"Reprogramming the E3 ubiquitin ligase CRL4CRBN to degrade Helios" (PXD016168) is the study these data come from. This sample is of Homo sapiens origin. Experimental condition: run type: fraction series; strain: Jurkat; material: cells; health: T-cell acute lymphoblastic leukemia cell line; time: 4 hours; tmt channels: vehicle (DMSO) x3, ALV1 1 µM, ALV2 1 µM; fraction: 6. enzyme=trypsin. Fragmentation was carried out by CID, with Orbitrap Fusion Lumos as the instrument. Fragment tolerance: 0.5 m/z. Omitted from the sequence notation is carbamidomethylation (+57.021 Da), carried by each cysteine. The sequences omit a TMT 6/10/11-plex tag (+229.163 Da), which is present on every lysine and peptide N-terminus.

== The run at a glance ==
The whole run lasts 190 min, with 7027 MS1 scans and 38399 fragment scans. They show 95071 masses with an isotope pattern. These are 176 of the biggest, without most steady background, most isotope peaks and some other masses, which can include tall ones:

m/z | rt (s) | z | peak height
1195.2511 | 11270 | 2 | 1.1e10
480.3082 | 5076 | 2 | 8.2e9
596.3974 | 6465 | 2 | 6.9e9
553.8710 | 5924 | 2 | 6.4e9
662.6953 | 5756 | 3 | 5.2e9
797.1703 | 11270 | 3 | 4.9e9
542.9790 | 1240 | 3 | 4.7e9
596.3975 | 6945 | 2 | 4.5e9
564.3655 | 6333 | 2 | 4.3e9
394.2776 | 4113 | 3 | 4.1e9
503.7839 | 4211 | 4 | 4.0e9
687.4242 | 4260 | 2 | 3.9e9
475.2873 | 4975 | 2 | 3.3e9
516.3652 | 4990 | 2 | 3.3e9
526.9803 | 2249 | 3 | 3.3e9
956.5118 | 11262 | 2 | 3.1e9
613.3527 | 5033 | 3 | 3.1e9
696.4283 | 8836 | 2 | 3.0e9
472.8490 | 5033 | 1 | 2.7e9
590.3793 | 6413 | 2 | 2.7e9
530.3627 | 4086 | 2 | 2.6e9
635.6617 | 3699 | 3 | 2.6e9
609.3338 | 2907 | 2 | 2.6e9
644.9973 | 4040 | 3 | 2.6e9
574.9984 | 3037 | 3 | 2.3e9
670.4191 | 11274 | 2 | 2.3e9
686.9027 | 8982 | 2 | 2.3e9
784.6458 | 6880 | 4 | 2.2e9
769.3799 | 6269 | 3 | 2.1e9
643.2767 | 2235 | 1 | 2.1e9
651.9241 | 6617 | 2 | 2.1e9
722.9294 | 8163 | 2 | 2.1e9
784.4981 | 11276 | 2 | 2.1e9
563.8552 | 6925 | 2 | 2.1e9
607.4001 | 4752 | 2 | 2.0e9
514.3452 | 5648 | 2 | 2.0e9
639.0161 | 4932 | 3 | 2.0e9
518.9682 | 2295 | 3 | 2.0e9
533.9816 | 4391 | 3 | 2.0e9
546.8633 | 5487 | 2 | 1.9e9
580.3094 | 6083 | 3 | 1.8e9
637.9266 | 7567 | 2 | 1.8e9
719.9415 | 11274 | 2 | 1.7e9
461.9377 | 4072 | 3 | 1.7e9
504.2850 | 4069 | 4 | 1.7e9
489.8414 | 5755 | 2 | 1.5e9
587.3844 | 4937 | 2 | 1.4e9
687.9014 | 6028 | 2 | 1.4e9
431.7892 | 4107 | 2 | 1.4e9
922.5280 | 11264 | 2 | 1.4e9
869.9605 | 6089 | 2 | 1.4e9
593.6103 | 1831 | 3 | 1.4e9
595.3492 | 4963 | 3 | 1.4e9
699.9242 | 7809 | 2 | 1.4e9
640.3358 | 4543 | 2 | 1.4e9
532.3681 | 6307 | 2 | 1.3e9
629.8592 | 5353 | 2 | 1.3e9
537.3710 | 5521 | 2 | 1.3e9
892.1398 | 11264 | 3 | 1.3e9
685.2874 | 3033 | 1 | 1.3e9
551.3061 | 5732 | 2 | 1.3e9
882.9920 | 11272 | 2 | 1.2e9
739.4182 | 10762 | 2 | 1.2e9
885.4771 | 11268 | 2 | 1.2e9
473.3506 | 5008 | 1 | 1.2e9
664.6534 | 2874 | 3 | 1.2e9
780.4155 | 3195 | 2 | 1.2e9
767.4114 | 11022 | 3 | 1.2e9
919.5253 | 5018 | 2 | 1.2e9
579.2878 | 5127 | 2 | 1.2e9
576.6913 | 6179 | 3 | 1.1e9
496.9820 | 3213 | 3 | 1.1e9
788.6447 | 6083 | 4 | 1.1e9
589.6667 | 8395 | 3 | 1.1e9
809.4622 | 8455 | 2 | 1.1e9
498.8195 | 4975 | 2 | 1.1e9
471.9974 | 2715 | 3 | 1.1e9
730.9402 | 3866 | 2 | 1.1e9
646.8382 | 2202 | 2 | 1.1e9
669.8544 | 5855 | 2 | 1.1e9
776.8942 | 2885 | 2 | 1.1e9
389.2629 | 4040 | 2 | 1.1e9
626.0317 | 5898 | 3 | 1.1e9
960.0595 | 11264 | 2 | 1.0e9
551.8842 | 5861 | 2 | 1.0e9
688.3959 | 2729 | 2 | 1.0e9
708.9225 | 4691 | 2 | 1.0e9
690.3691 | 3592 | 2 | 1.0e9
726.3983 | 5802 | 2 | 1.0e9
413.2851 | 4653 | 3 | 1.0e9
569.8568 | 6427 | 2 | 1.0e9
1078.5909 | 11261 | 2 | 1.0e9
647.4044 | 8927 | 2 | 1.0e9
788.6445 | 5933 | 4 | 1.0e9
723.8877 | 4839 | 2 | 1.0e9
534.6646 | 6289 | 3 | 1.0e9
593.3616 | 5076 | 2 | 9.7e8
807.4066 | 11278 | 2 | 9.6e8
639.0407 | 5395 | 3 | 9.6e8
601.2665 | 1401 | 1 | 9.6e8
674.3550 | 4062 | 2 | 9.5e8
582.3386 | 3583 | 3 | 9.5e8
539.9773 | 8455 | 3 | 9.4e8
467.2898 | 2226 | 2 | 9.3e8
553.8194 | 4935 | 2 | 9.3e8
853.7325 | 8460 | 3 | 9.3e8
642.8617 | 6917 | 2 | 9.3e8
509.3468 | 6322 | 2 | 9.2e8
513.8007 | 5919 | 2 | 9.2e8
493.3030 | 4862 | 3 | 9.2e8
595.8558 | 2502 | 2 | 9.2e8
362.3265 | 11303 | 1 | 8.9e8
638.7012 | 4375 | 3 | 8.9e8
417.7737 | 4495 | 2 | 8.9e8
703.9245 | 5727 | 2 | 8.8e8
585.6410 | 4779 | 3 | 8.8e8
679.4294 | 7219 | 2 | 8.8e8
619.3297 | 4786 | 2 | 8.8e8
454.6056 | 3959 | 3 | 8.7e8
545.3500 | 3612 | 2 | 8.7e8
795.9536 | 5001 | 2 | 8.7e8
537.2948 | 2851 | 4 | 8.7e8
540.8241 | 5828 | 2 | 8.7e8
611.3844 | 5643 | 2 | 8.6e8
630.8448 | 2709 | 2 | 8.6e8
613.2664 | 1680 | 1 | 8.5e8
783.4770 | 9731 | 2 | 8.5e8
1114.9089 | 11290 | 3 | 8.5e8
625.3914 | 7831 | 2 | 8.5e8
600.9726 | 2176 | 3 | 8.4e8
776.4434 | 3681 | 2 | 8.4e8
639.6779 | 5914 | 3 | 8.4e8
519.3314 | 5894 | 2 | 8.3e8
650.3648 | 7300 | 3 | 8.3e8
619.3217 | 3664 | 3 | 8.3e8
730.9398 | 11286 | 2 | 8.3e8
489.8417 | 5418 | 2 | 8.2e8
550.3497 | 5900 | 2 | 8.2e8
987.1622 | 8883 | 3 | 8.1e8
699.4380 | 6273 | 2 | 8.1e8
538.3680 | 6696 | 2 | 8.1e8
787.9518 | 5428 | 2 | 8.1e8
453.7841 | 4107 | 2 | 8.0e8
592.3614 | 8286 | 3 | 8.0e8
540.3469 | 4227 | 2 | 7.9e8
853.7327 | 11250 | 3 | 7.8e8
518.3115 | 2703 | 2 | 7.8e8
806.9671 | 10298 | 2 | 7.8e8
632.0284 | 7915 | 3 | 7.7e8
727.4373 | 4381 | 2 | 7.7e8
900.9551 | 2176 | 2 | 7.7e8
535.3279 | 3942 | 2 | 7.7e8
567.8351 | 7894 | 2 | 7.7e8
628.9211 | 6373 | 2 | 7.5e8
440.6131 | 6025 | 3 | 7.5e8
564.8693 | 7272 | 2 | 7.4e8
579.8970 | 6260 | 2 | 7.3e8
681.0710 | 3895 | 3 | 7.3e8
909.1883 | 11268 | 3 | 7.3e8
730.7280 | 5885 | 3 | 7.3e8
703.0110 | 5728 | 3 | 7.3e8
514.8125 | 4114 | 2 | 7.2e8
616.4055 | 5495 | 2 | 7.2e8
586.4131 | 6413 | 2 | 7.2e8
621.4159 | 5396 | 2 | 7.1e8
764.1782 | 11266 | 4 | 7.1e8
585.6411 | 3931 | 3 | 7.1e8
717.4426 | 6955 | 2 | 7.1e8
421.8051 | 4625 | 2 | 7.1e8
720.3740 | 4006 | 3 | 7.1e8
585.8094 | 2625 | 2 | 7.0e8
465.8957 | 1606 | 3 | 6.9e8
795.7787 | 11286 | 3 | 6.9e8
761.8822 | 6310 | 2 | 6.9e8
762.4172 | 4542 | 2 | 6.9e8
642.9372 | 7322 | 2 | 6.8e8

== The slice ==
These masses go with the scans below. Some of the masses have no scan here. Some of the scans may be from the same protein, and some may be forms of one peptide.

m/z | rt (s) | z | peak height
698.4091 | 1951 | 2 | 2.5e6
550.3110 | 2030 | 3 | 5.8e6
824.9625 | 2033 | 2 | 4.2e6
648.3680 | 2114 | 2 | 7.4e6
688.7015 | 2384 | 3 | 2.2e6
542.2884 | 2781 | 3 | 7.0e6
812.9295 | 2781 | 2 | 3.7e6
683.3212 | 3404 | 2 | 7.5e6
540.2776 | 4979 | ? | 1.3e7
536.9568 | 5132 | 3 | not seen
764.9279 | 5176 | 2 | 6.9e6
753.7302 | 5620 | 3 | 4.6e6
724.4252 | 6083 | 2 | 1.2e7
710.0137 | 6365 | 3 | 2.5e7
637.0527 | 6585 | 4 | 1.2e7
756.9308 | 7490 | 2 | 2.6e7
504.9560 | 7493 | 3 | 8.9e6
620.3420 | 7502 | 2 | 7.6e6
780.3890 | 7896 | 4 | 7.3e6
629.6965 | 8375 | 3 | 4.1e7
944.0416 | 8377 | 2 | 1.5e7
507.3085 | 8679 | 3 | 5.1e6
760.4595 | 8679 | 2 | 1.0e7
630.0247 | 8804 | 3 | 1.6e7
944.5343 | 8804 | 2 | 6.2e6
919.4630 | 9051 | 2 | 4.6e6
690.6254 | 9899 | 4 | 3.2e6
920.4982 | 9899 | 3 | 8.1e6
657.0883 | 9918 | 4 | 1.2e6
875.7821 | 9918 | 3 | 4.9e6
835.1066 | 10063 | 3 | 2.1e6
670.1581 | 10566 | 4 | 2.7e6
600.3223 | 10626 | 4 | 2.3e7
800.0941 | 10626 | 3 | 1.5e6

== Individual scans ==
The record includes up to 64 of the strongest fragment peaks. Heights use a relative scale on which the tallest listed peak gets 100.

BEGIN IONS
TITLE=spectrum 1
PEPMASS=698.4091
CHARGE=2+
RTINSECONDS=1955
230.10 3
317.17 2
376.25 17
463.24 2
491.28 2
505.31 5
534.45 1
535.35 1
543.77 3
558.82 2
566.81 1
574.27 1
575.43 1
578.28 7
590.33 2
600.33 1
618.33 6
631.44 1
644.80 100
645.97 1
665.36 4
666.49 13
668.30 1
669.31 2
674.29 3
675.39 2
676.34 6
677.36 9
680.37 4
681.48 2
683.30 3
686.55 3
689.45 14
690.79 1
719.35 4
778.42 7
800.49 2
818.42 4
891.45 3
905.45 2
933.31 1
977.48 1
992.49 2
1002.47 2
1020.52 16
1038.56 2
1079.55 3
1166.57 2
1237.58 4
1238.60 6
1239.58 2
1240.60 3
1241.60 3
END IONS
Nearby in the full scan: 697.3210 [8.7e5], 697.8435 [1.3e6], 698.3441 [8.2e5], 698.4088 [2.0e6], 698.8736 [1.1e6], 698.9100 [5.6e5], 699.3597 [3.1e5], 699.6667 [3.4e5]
Possible identities:
- SSTITVSDK 99%
Protein: Type II inositol 1,4,5-trisphosphate 5-phosphatase (INPP5B, P32019)
Peak labels:
376.25 y1
1020.52 b8
689.45 p-H2O++
677.36 y4
778.42 y5
578.28 y3
618.33 b4
505.31 b3
719.35 b5
818.42 b6
1079.55 y8
891.45 y6
800.49 b6-H2O
491.28 y2
590.33 a4
1002.47 b8-H2O
905.45 b7
317.17 b1
600.33 b4-H2O

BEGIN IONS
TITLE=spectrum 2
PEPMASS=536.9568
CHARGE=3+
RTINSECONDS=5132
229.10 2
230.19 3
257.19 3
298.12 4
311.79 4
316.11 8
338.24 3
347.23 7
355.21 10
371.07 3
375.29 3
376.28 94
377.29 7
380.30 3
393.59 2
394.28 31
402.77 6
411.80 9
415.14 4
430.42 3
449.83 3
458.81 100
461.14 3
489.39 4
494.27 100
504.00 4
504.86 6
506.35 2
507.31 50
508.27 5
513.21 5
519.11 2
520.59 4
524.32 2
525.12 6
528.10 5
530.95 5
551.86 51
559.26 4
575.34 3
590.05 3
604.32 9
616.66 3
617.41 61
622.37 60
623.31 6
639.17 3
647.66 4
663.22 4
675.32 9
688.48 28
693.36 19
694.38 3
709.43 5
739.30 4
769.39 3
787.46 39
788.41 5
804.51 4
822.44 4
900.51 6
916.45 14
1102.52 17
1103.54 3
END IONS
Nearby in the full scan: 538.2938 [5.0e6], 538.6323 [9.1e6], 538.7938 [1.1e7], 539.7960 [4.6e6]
Possible identities:
- SIEEVEADMK 99%
Protein: Coiled-coil domain-containing protein 22 (CCDC22, O60826)
Peak labels:
458.81 b6++
494.27 b7++
376.28 y1
617.41 b9++
622.37 y3
551.86 b8++
507.31 y2
787.46 b5
394.28 b5++
688.48 b4
693.36 y4
1102.52 b8
916.45 b6
411.80 y5++
604.32 y3-H2O
675.32 y4-H2O
347.23 y4++
377.29 y1 isotope
623.31 y3 isotope
788.41 b5 isotope
508.27 y2 isotope
822.44 y5
559.26 b3
1103.54 b8 isotope
694.38 y4 isotope
769.39 b5-H2O
430.42 b2

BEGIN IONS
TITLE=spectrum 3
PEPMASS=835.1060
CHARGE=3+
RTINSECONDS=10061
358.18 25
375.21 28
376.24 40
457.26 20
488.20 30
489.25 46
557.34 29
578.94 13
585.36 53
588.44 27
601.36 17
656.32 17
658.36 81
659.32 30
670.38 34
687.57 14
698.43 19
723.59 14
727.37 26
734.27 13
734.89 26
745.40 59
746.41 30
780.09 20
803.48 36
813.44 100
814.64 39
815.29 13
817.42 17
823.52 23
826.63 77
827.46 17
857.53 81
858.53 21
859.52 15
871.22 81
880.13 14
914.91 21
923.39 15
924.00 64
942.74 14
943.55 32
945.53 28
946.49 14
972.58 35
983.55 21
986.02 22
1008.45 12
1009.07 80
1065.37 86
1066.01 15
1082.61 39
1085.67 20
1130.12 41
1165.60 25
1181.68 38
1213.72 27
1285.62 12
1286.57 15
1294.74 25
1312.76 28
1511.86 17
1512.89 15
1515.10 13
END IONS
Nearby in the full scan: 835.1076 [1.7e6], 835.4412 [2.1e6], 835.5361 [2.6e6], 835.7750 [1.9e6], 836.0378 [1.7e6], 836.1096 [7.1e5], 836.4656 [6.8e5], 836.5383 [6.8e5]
Possible identities:
- QQVAAVDQSECLSLSGLLEAR 99%
Protein: Cell division control protein 6 homolog (CDC6, Q99741)
Peak labels:
1065.37 b18++
871.22 b14-H2O++
658.36 y6
826.63 b6
745.40 y7
585.36 b3
746.41 y7 isotope
488.20 y4
659.32 y6 isotope
557.34 a3
945.53 y9
375.21 y3
727.37 b5
358.18 b1
1165.60 b20++
823.52 b13++
858.53 y8
780.09 b12++
601.36 y5
656.32 b4
827.46 b6 isotope
859.52 y8 isotope
880.13 b14++ or y16-H2O++
723.59 b11++
946.49 y9 isotope
578.94 b9++
1285.62 b10
1008.45 b17++

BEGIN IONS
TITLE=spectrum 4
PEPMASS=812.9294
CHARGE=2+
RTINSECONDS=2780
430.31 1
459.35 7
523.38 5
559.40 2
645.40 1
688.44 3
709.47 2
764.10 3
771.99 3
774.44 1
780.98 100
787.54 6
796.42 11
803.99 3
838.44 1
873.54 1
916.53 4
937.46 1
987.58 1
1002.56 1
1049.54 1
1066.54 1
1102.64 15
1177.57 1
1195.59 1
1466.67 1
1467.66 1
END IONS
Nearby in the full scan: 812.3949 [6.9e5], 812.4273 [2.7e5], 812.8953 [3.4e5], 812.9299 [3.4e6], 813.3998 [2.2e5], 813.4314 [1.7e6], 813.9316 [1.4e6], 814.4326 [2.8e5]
Against scan 2, the neutral mass is about 16.00 Da heavier. Shared peaks include that scan's b2, b3, b4, b5, b6 and b8. Shifted by that mass: that scan's y2 to 523.38, y4 to 709.47.
Possible identities:
- SIEEVEADM(+15.99)K 99%
Protein: Coiled-coil domain-containing protein 22 (CCDC22, O60826)
Peak labels:
1102.64 b8
787.54 b5
523.38 y2
916.53 b6
688.44 b4
803.99 p-H2O++
559.40 b3
709.47 y4
987.58 b7
430.31 b2

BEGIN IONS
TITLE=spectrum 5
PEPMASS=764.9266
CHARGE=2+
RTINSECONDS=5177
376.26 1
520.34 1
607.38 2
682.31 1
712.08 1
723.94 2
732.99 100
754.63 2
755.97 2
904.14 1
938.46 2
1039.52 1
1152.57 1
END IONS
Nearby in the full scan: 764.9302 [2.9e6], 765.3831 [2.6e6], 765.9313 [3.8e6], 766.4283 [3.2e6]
Possible identities:
- M(+15.99)LTSMLSGSK 90%
Protein: Pseudouridylate synthase TRUB1 (TRUB1, Q8WWH5)
Peak labels:
607.38 y4
520.34 y3
376.26 y1

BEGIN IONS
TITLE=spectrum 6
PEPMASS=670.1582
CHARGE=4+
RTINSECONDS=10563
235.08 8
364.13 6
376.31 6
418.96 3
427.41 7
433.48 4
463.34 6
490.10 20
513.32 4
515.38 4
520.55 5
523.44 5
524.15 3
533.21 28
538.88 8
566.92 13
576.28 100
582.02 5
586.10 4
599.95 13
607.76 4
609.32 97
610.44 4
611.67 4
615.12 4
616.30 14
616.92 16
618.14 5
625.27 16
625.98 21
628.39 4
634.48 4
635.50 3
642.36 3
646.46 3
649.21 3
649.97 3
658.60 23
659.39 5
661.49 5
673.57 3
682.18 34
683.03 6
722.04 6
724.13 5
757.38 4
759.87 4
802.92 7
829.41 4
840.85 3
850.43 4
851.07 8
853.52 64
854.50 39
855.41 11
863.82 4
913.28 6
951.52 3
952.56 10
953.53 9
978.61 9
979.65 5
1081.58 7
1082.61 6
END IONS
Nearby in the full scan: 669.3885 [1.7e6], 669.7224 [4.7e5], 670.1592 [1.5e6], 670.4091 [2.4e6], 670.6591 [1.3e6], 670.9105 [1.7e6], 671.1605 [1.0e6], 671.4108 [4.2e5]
Possible identities:
- VRPVALIPSSIPHEVPQILINR 99%
Protein: NAD-dependent protein deacetylase sirtuin-1 (SIRT1, Q96EB6)
Peak labels:
576.28 b14+++
609.32 b15+++
853.52 y7
854.50 y7 isotope
682.18 b11++
533.21 b13+++
658.60 y11++
490.10 b7++
625.27 b10++
952.56 y8
978.61 b7
1081.58 y9
979.65 b7 isotope
628.39 y5
850.43 y15++
515.38 y4

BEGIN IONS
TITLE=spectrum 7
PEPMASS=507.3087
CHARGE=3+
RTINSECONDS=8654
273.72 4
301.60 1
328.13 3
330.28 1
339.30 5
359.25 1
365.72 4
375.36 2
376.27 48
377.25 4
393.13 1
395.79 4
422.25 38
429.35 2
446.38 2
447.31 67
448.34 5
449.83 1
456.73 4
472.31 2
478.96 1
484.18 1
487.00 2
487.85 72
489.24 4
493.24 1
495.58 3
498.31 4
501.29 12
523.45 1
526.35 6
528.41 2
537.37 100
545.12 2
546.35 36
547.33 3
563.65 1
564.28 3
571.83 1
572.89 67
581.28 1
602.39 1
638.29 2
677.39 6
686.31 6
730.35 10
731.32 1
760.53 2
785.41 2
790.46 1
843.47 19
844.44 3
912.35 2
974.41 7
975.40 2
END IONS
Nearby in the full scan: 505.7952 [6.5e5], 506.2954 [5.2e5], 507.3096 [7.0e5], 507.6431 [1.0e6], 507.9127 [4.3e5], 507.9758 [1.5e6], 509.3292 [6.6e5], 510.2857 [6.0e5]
Possible identities:
- QMLQLMVAK 99%
Protein: Suppressor of IKBKE 1 (SIKE1, Q9BRV8)
Peak labels:
537.37 b7++
487.85 b6++
572.89 b8++
447.31 y2
376.27 y1
422.25 b5++
546.35 y3
843.47 b5
501.29 p-H2O+++
730.35 b4
974.41 b6
677.39 y4
448.34 y2 isotope
339.30 y4++
273.72 y3++
365.72 b4++
395.79 y5++
489.24 b2
377.25 y1 isotope
844.44 b5 isotope
547.33 y3 isotope
472.31 b2-NH3
975.40 b6 isotope
731.32 b4 isotope
790.46 y5

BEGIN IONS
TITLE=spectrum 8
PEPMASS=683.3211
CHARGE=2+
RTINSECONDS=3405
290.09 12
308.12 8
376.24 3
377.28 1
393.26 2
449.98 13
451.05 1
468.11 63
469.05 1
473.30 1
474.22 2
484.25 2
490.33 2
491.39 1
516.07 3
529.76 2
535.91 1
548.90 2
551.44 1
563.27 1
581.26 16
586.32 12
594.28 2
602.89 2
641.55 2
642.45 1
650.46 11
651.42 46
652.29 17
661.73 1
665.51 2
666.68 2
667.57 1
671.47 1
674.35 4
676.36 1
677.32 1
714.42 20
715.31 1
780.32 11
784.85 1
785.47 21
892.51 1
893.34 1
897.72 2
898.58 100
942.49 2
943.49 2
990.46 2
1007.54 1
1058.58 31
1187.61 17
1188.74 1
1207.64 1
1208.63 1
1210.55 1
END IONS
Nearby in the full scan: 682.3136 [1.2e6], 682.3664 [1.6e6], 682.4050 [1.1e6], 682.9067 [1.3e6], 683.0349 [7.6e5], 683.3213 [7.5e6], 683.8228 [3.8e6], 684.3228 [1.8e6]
Possible identities:
- ENIQALCEC 99%
Protein: Integrator complex subunit 7 (INTS7, Q9NVH2)
Peak labels:
898.58 b6
468.11 y3
1058.58 b7
785.47 b5
714.42 b4
652.29 y5
1187.61 b8
581.26 y4
586.32 b3
290.09 y2-H2O
780.32 y6
308.12 y2
674.35 p-H2O++
469.05 y3 isotope
715.31 b4 isotope
1188.74 b8 isotope

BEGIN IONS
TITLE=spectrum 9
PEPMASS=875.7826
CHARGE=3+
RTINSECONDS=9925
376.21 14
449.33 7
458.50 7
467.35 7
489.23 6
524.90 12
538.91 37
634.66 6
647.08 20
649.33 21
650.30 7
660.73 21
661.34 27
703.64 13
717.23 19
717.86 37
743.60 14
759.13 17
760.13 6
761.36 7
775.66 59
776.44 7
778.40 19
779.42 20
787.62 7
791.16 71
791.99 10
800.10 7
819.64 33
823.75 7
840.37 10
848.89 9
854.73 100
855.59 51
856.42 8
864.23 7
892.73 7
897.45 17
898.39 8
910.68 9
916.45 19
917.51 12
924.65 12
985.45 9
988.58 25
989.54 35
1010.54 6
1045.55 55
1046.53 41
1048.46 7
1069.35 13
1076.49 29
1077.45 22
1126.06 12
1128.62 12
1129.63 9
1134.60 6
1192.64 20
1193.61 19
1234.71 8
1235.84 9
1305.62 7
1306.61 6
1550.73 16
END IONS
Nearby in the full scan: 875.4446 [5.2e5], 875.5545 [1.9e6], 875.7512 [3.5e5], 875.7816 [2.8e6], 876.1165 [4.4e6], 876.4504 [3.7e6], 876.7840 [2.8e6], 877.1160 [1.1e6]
Possible identities:
- EVFSSHCPFLM(+15.99)GPIECLK 99%
Protein: Nck-associated protein 1-like (NCKAP1L, P55160)
Peak labels:
791.16 b11++
775.66 y11++
1045.55 y7
1046.53 y7 isotope
717.86 b10++
538.91 b7++
819.64 b12++
1076.49 b7
988.58 y6
1077.45 b7 isotope
660.73 b9++
649.33 y3
779.42 b5
1192.64 y8
916.45 b6
1193.61 y8 isotope
778.40 y4
376.21 y1
1069.35 b16++
924.65 b14++
917.51 b6 isotope
650.30 y3 isotope
1305.62 y9
1048.46 a7
489.23 y2
1306.61 y9 isotope

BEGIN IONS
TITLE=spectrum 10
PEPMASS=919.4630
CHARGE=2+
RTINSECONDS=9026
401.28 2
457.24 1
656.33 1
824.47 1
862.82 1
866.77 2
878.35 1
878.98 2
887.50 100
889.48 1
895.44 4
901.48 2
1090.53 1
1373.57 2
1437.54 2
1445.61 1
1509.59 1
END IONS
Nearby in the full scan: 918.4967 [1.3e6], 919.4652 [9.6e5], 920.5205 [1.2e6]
Possible identities:
- VQQACEM(+15.99)VMDILR 55%
- VQQACEMVM(+15.99)DILR 35%
Positional isomers that this scan does not fully resolve.
Protein: Far upstream element-binding protein 2 (KHSRP, Q92945)
Peak labels (first sequence):
1437.54 b10
401.28 y3
457.24 b2
656.33 b4

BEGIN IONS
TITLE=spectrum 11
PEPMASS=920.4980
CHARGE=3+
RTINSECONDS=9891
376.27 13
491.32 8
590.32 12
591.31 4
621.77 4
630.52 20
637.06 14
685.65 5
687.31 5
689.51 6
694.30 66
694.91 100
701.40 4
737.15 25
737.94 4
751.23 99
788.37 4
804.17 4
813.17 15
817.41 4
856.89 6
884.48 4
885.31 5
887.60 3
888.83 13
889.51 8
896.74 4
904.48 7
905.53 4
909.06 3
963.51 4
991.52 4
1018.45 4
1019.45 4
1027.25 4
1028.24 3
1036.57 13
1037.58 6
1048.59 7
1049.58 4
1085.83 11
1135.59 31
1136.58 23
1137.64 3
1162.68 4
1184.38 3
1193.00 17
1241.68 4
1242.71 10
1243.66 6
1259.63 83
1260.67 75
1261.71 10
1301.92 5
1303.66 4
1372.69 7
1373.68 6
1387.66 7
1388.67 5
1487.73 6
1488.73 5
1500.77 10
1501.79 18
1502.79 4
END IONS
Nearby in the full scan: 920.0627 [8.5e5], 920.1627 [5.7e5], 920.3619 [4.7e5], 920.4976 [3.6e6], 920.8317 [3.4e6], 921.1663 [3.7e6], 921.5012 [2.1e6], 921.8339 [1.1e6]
Possible identities:
- TLWASTFVHDIPNGSSQVVDK 99%
Protein: Isoform 3 of Zinc finger CCCH-type antiviral protein 1 (ZC3HAV1, Q7Z2W4-3)
Peak labels:
751.23 b11++
1259.63 y10
1260.67 y10 isotope
694.30 b10++
1135.59 b8
1136.58 b8 isotope
630.52 y10++ or b3
1193.00 b20++
813.17 y13++
637.06 b9++
376.27 y1
1036.57 b7
590.32 y3
1085.83 b18++
1242.71 y10-NH3
1500.77 b11
889.51 b6
491.32 y2
1372.69 y11
1048.59 y8
904.48 y6
1387.66 b10
1487.73 y12
1037.58 b7 isotope
1243.66 y10-NH3 isotope
689.51 y4
1373.68 y11 isotope
1488.73 y12 isotope
1388.67 b10 isotope
701.40 b4
1162.68 y9
905.53 y6 isotope
1049.58 y8 isotope
591.31 y3 isotope
1241.68 y10-H2O
817.41 y5
991.52 y7
788.37 b5
887.60 y6-NH3

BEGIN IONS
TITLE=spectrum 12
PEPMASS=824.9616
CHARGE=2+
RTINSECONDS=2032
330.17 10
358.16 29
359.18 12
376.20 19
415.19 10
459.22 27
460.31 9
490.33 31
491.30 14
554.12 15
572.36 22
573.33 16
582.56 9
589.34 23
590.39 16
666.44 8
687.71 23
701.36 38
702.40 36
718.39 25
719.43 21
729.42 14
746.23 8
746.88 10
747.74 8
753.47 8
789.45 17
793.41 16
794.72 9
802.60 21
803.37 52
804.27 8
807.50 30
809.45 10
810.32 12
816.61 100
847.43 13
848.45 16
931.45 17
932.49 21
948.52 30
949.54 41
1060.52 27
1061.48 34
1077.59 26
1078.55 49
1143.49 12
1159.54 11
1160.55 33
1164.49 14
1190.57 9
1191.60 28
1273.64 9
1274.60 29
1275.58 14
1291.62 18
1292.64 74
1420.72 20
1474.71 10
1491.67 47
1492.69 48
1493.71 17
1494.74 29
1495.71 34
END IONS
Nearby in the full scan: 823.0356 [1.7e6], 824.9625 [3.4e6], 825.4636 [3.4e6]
Possible identities:
- QTIETEEVNK 99%
Protein: Rho GTPase-activating protein 4 (ARHGAP4, P98171)
Peak labels:
701.36 b4
490.33 y2
948.52 y6
1274.60 y9-NH3
358.16 b1
1060.52 b7
459.22 b2
1077.59 y7
718.39 y4
589.34 y3
572.36 b3
376.20 y1
1291.62 y9
931.45 b6
491.30 y2 isotope
1275.58 y9-NH3 isotope
847.43 y5
1159.54 b8
330.17 a1
460.31 b2 isotope
1273.64 b9
1190.57 y8

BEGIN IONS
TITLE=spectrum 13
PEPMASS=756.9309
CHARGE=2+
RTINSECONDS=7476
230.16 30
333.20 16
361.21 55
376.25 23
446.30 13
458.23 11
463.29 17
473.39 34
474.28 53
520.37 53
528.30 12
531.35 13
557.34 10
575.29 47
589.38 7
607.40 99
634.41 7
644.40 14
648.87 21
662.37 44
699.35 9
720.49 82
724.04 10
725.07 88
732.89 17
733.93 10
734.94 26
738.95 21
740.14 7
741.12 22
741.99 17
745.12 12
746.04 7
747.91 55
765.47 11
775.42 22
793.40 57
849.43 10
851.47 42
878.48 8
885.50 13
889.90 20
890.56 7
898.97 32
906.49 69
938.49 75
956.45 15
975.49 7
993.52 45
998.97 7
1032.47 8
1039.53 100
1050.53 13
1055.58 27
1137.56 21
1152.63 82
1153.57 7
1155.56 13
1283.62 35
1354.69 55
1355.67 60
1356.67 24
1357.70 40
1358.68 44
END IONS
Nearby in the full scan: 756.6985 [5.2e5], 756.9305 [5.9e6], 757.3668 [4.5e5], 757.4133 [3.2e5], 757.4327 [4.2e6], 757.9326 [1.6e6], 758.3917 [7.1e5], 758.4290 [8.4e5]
Against scan 5, this peptide measures about 15.99 Da lighter. Recurring here: scan 5's y1, y3 and y4.
Possible identities:
- MLTSMLSGSK 99%
Protein: Pseudouridylate synthase TRUB1 (TRUB1, Q8WWH5)
Peak labels:
1039.53 y8
607.40 y4
1152.63 y9
720.49 y5
938.49 y7
906.49 b6
793.40 b5
747.91 p-H2O++
361.21 b1
474.28 b2
520.37 y3
575.29 b3
993.52 b7
662.37 b4
851.47 y6
376.25 y1
775.42 b5-H2O
1137.56 b9
463.29 y2
333.20 a1
644.40 b4-H2O
446.30 a2 or y2-NH3
1050.53 b8
557.34 b3-H2O
878.48 a6
1032.47 b8-H2O
1153.57 y9 isotope
589.38 y4-H2O
634.41 a4
975.49 b7-H2O

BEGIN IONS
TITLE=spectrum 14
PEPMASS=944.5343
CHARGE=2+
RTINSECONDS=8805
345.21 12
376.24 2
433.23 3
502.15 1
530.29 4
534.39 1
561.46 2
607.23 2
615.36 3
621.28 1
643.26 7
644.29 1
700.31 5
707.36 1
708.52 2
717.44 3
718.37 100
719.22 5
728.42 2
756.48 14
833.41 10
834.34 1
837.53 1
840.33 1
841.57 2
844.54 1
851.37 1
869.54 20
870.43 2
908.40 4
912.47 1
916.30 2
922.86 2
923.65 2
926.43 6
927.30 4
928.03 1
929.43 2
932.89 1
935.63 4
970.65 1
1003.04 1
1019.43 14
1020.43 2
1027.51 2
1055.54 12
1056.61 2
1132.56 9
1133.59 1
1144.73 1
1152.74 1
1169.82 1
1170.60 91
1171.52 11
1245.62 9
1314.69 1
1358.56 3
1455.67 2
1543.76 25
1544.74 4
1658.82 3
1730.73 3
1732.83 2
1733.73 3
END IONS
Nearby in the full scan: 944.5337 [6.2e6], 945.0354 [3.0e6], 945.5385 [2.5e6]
Possible identities:
- N(+0.98)GQILLWDPSTGK 99%
Protein: Notchless protein homolog 1 (NLE1, Q9NVX2)
Peak labels:
718.37 y5
1170.60 b8
1543.76 y12
869.54 b6
1019.43 y7
756.48 b5
345.21 b1
1055.54 b7
1171.52 b8 isotope
833.41 y6
1132.56 y8
1245.62 y9
643.26 b4
719.22 y5 isotope
700.31 y5-H2O
530.29 b3
935.63 p-H2O++
1544.74 y12 isotope
615.36 a4
433.23 y2
728.42 a5
1455.67 b11
376.24 y1
1020.43 y7 isotope
870.43 b6 isotope
1056.61 b7 isotope
621.28 y4
834.34 y6 isotope
1133.59 y8 isotope
644.29 b4 isotope

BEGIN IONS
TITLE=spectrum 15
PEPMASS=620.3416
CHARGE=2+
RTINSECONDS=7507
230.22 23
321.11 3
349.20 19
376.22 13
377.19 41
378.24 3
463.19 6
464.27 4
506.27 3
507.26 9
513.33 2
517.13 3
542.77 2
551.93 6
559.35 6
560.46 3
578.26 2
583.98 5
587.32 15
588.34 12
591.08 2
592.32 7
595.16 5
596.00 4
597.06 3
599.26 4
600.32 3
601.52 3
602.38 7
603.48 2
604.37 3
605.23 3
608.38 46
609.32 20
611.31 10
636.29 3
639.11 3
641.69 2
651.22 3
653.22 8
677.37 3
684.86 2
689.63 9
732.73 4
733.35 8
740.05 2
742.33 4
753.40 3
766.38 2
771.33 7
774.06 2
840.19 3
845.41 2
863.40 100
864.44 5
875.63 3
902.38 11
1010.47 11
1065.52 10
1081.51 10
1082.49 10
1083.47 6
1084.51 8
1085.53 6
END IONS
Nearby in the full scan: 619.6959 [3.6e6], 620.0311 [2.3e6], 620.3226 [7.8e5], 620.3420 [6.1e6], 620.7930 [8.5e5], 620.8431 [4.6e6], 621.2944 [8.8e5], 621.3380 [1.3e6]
Possible identities:
- FPLPSMYR 99%
Protein: TBC1 domain family member 7 (TBC1D7, Q9P0N9)
Peak labels:
863.40 y7
377.19 b1
349.20 a1
587.32 b3
902.38 b6
611.31 p-H2O++
1065.52 b7
653.22 y5
771.33 b5
559.35 a3
864.44 y7 isotope
636.29 y5-NH3
321.11 y2-NH3
753.40 b5-H2O
378.24 b1 isotope
845.41 y7-H2O
766.38 y6

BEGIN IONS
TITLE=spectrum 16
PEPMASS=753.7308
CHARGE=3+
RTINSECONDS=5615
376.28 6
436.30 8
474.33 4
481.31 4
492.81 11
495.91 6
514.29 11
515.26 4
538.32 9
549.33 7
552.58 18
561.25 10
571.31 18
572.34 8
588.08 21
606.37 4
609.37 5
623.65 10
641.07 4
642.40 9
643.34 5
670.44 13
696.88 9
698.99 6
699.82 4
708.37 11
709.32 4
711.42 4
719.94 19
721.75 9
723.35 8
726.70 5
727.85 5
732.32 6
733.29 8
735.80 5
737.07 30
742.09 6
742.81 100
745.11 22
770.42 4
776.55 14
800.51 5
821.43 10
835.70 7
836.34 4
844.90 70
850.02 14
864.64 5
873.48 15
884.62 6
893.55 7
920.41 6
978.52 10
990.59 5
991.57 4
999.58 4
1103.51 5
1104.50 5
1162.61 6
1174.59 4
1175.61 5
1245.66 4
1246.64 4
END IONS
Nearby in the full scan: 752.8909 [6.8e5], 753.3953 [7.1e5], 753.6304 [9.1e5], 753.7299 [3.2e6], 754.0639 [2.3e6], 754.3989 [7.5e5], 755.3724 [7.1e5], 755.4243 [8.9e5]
Possible identities:
- M(+15.99)TGHQALINQVLFSPDSR 99%
Protein: Notchless protein homolog 1 (NLE1, Q9NVX2)
Peak labels:
719.94 b11++
850.02 b13++
776.55 b12++
670.44 b10++
708.37 y6
492.81 b7++
561.25 y5
821.43 y7
549.33 b8++
893.55 b14++
1162.61 y10
920.41 y8
800.51 b5
474.33 y4
606.37 b9++
999.58 b16++
709.32 y6 isotope

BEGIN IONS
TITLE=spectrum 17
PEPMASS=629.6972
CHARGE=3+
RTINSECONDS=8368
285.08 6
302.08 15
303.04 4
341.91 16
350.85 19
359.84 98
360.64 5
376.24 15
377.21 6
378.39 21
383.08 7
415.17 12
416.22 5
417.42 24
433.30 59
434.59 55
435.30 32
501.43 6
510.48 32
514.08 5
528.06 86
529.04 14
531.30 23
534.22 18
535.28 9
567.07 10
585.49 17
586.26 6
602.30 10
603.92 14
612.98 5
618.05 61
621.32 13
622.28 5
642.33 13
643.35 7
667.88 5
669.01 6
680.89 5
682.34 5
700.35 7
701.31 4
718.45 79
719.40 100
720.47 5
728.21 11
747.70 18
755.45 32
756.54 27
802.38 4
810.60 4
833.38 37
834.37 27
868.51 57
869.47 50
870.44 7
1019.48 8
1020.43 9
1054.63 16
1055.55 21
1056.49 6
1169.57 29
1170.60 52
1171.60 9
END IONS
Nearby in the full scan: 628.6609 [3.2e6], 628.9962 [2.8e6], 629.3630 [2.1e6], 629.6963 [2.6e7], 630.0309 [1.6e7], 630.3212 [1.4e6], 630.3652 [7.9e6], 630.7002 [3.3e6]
Compared with scan 14, this peptide measures about 0.98 Da lighter. Shared peaks include scan 14's y1, y2, y4, y5, y6 and y7.
Possible identities:
- NGQILLWDPSTGK 99%
Protein: Notchless protein homolog 1 (NLE1, Q9NVX2)
Peak labels:
359.84 y5++
528.06 b7++
718.45 y5
433.30 y2
868.51 b6
434.59 b6++
833.38 y6
755.45 b5
510.48 y7++
1169.57 b8
417.42 y6++
378.39 b5++
534.22 y3
585.49 b8++
1054.63 b7
376.24 y1
621.32 y4
642.33 b4
415.17 y2-H2O
728.21 b11++
567.07 y8++
535.28 y3 isotope
1019.48 y7
700.35 y5-H2O
377.21 y1 isotope
622.28 y4 isotope

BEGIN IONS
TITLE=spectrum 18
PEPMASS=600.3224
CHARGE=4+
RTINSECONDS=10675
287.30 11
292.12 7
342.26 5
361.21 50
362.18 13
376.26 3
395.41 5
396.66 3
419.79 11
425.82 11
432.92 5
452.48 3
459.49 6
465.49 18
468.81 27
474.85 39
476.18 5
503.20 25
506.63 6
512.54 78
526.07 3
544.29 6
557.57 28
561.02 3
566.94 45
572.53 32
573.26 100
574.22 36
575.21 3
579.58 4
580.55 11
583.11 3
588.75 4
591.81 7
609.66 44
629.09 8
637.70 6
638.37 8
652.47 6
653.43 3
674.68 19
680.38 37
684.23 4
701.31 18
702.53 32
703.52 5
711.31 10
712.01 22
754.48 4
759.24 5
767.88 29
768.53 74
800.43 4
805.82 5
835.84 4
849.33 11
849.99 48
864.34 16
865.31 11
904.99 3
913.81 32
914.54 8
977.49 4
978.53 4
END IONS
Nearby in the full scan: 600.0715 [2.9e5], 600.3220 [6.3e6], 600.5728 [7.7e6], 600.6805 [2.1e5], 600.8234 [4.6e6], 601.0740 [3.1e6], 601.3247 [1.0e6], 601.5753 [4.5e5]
Possible identities:
- VPLLHNFHSFLYQPDWR 99%
Protein: Squalene synthase (FDFT1, P37268)
Peak labels:
573.26 y4
512.54 b11+++
361.21 y2
566.94 b12+++
609.66 b13+++
474.85 b10+++
680.38 b15+++
574.22 y4 isotope
913.81 b13++
702.53 b10-H2O++
767.88 b11++
701.31 y5
864.34 y6
362.18 y2 isotope
287.30 y4++
865.31 y6 isotope
425.82 b9+++
849.33 b12++
711.31 b10++
629.09 b9-H2O++
652.47 b4
476.18 y3
977.49 y7

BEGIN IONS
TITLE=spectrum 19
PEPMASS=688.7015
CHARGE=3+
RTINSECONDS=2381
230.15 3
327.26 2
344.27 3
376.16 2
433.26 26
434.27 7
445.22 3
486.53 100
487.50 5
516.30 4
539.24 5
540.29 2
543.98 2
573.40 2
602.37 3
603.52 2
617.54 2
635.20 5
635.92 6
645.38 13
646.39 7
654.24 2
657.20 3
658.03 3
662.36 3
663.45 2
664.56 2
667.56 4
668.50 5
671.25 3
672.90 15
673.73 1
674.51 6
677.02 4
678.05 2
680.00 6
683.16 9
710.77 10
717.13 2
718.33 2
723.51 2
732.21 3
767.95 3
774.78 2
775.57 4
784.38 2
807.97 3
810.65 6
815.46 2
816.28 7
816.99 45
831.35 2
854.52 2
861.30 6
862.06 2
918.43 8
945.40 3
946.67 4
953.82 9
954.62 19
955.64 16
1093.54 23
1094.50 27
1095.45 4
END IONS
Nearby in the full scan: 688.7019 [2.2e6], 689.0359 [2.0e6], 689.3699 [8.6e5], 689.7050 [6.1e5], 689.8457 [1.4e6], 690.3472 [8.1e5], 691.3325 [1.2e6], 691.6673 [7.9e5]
Possible identities:
- NTAGGSNFDGLRPN(+0.98)GK 98%
Protein: Type II inositol 1,4,5-trisphosphate 5-phosphatase (INPP5B, P32019)
Peak labels:
486.53 y7++
433.26 y2
1093.54 b9
954.62 y7-NH3
645.38 y4
710.77 b12++
646.39 y4 isotope
434.27 y2 isotope
674.51 y10++
810.65 y14++
516.30 b3
344.27 b1
445.22 b2
573.40 b4

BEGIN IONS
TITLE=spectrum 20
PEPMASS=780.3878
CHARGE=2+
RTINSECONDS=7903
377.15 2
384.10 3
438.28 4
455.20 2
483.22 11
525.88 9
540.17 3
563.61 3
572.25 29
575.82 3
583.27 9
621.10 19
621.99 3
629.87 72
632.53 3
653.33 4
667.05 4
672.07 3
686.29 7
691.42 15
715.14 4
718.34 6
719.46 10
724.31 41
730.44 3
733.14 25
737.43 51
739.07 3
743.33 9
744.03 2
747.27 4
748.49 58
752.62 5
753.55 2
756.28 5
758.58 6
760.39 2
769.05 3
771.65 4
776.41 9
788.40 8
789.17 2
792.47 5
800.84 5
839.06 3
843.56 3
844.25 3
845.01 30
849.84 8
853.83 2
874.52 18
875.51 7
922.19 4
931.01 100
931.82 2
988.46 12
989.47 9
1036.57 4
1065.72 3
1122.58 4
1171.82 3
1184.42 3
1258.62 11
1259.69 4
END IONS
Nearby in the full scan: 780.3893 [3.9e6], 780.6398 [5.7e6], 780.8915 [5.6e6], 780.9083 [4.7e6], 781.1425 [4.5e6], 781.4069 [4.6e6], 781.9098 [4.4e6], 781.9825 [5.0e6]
Possible identities: unknown

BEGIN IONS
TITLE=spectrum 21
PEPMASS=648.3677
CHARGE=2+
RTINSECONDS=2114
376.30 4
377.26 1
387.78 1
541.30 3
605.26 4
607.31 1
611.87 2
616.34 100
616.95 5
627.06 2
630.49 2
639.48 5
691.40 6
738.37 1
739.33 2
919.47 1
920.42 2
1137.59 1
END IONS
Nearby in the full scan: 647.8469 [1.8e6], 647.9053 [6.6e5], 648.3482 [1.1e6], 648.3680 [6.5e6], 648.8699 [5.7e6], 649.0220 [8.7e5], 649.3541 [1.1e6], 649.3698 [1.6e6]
Possible identities:
- M(+15.99)LDSVEK 85%
- none of these 15%
Protein: Nck-associated protein 1-like (NCKAP1L, P55160)
Peak labels:
691.40 y4
639.48 p-H2O++
605.26 b3
376.30 y1
920.42 b6

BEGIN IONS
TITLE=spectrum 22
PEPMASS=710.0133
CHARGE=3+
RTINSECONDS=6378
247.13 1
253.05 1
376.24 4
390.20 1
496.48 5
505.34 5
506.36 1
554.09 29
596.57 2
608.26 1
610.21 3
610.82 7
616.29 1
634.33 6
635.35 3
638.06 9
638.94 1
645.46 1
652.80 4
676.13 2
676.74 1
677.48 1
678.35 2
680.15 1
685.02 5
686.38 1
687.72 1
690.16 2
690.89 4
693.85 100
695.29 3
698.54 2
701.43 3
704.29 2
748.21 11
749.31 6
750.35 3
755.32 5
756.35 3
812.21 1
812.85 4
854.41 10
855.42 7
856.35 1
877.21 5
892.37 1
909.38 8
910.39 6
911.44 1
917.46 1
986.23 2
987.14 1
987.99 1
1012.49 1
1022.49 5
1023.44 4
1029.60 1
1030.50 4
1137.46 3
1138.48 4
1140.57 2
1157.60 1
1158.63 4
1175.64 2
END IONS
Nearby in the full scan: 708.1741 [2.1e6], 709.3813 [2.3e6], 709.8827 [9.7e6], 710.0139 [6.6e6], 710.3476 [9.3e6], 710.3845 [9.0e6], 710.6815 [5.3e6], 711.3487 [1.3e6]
Possible identities:
- CFAFVHDLCDEEK 99%
Protein: tRNA N(3)-cytidine methyltransferase METTL2B (METTL2B, Q6P1Q9) (or a close relative)
Peak labels:
554.09 b7++
748.21 b10++
854.41 b5
638.06 y8++
909.38 y5
855.42 b5 isotope
910.39 y5 isotope
634.33 y3
755.32 b4
1022.49 y6
505.34 y2
1023.44 y6 isotope
376.24 y1
1137.46 y7
635.35 y3 isotope
756.35 b4 isotope
610.21 b8++
678.35 y9-H2O++
506.36 y2 isotope

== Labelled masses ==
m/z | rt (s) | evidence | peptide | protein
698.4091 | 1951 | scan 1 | SSTITVSDK | INPP5B
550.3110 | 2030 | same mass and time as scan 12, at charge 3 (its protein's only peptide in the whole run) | QTIETEEVNK | ARHGAP4 (rests on one peptide)
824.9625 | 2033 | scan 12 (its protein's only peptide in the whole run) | QTIETEEVNK | ARHGAP4 (rests on one peptide)
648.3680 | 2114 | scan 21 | M(+15.99)LDSVEK | NCKAP1L
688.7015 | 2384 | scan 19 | NTAGGSNFDGLRPN(+0.98)GK | INPP5B
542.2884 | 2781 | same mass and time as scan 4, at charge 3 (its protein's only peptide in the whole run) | SIEEVEADM(+15.99)K | CCDC22 (rests on one peptide)
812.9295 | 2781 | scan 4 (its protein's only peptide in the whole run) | SIEEVEADM(+15.99)K | CCDC22 (rests on one peptide)
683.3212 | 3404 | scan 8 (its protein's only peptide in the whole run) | ENIQALCEC | INTS7 (rests on one peptide)
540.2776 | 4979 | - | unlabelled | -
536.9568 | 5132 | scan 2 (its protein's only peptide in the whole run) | SIEEVEADMK | CCDC22 (rests on one peptide)
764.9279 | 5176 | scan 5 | M(+15.99)LTSMLSGSK | TRUB1
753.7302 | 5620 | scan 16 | M(+15.99)TGHQALINQVLFSPDSR | NLE1
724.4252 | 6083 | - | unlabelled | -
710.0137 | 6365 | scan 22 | CFAFVHDLCDEEK | METTL2B (or a close relative)
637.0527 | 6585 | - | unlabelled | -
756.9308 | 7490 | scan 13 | MLTSMLSGSK | TRUB1
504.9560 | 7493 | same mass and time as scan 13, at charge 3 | MLTSMLSGSK | TRUB1
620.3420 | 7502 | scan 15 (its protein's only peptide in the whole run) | FPLPSMYR | TBC1D7 (rests on one peptide)
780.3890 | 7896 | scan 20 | unlabelled | -
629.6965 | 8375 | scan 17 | NGQILLWDPSTGK | NLE1
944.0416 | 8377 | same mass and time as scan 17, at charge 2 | NGQILLWDPSTGK | NLE1
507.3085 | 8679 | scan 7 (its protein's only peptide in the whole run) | QMLQLMVAK | SIKE1 (rests on one peptide)
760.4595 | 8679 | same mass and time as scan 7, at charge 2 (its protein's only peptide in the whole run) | QMLQLMVAK | SIKE1 (rests on one peptide)
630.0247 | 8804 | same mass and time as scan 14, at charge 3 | N(+0.98)GQILLWDPSTGK | NLE1
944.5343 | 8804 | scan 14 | N(+0.98)GQILLWDPSTGK | NLE1
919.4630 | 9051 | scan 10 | VQQACEM(+15.99)VMDILR (site uncertain) | KHSRP
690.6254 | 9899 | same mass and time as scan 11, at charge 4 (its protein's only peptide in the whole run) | TLWASTFVHDIPNGSSQVVDK | ZC3HAV1 (rests on one peptide)
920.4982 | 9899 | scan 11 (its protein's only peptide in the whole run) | TLWASTFVHDIPNGSSQVVDK | ZC3HAV1 (rests on one peptide)
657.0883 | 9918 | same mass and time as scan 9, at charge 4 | EVFSSHCPFLM(+15.99)GPIECLK | NCKAP1L
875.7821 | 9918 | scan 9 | EVFSSHCPFLM(+15.99)GPIECLK | NCKAP1L
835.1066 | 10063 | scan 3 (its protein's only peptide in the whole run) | QQVAAVDQSECLSLSGLLEAR | CDC6 (rests on one peptide)
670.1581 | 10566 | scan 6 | VRPVALIPSSIPHEVPQILINR | SIRT1
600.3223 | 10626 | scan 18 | VPLLHNFHSFLYQPDWR | FDFT1
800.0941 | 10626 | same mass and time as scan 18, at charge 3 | VPLLHNFHSFLYQPDWR | FDFT1

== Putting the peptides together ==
- Scans 1 and 19: 2 peptides of Type II inositol 1,4,5-trisphosphate 5-phosphatase (INPP5B, P32019). These scans cover residues 255-270 and 304-312 of its 993 residues.
- Scans 9 and 21: 2 peptides of Nck-associated protein 1-like (NCKAP1L, P55160). These scans cover residues 524-530 and 927-944 of its 1127 residues.
- Scans 14, 16 and 17: 2 peptides of Notchless protein homolog 1 (NLE1, Q9NVX2). These scans cover residues 177-189 and 368-385 of its 485 residues.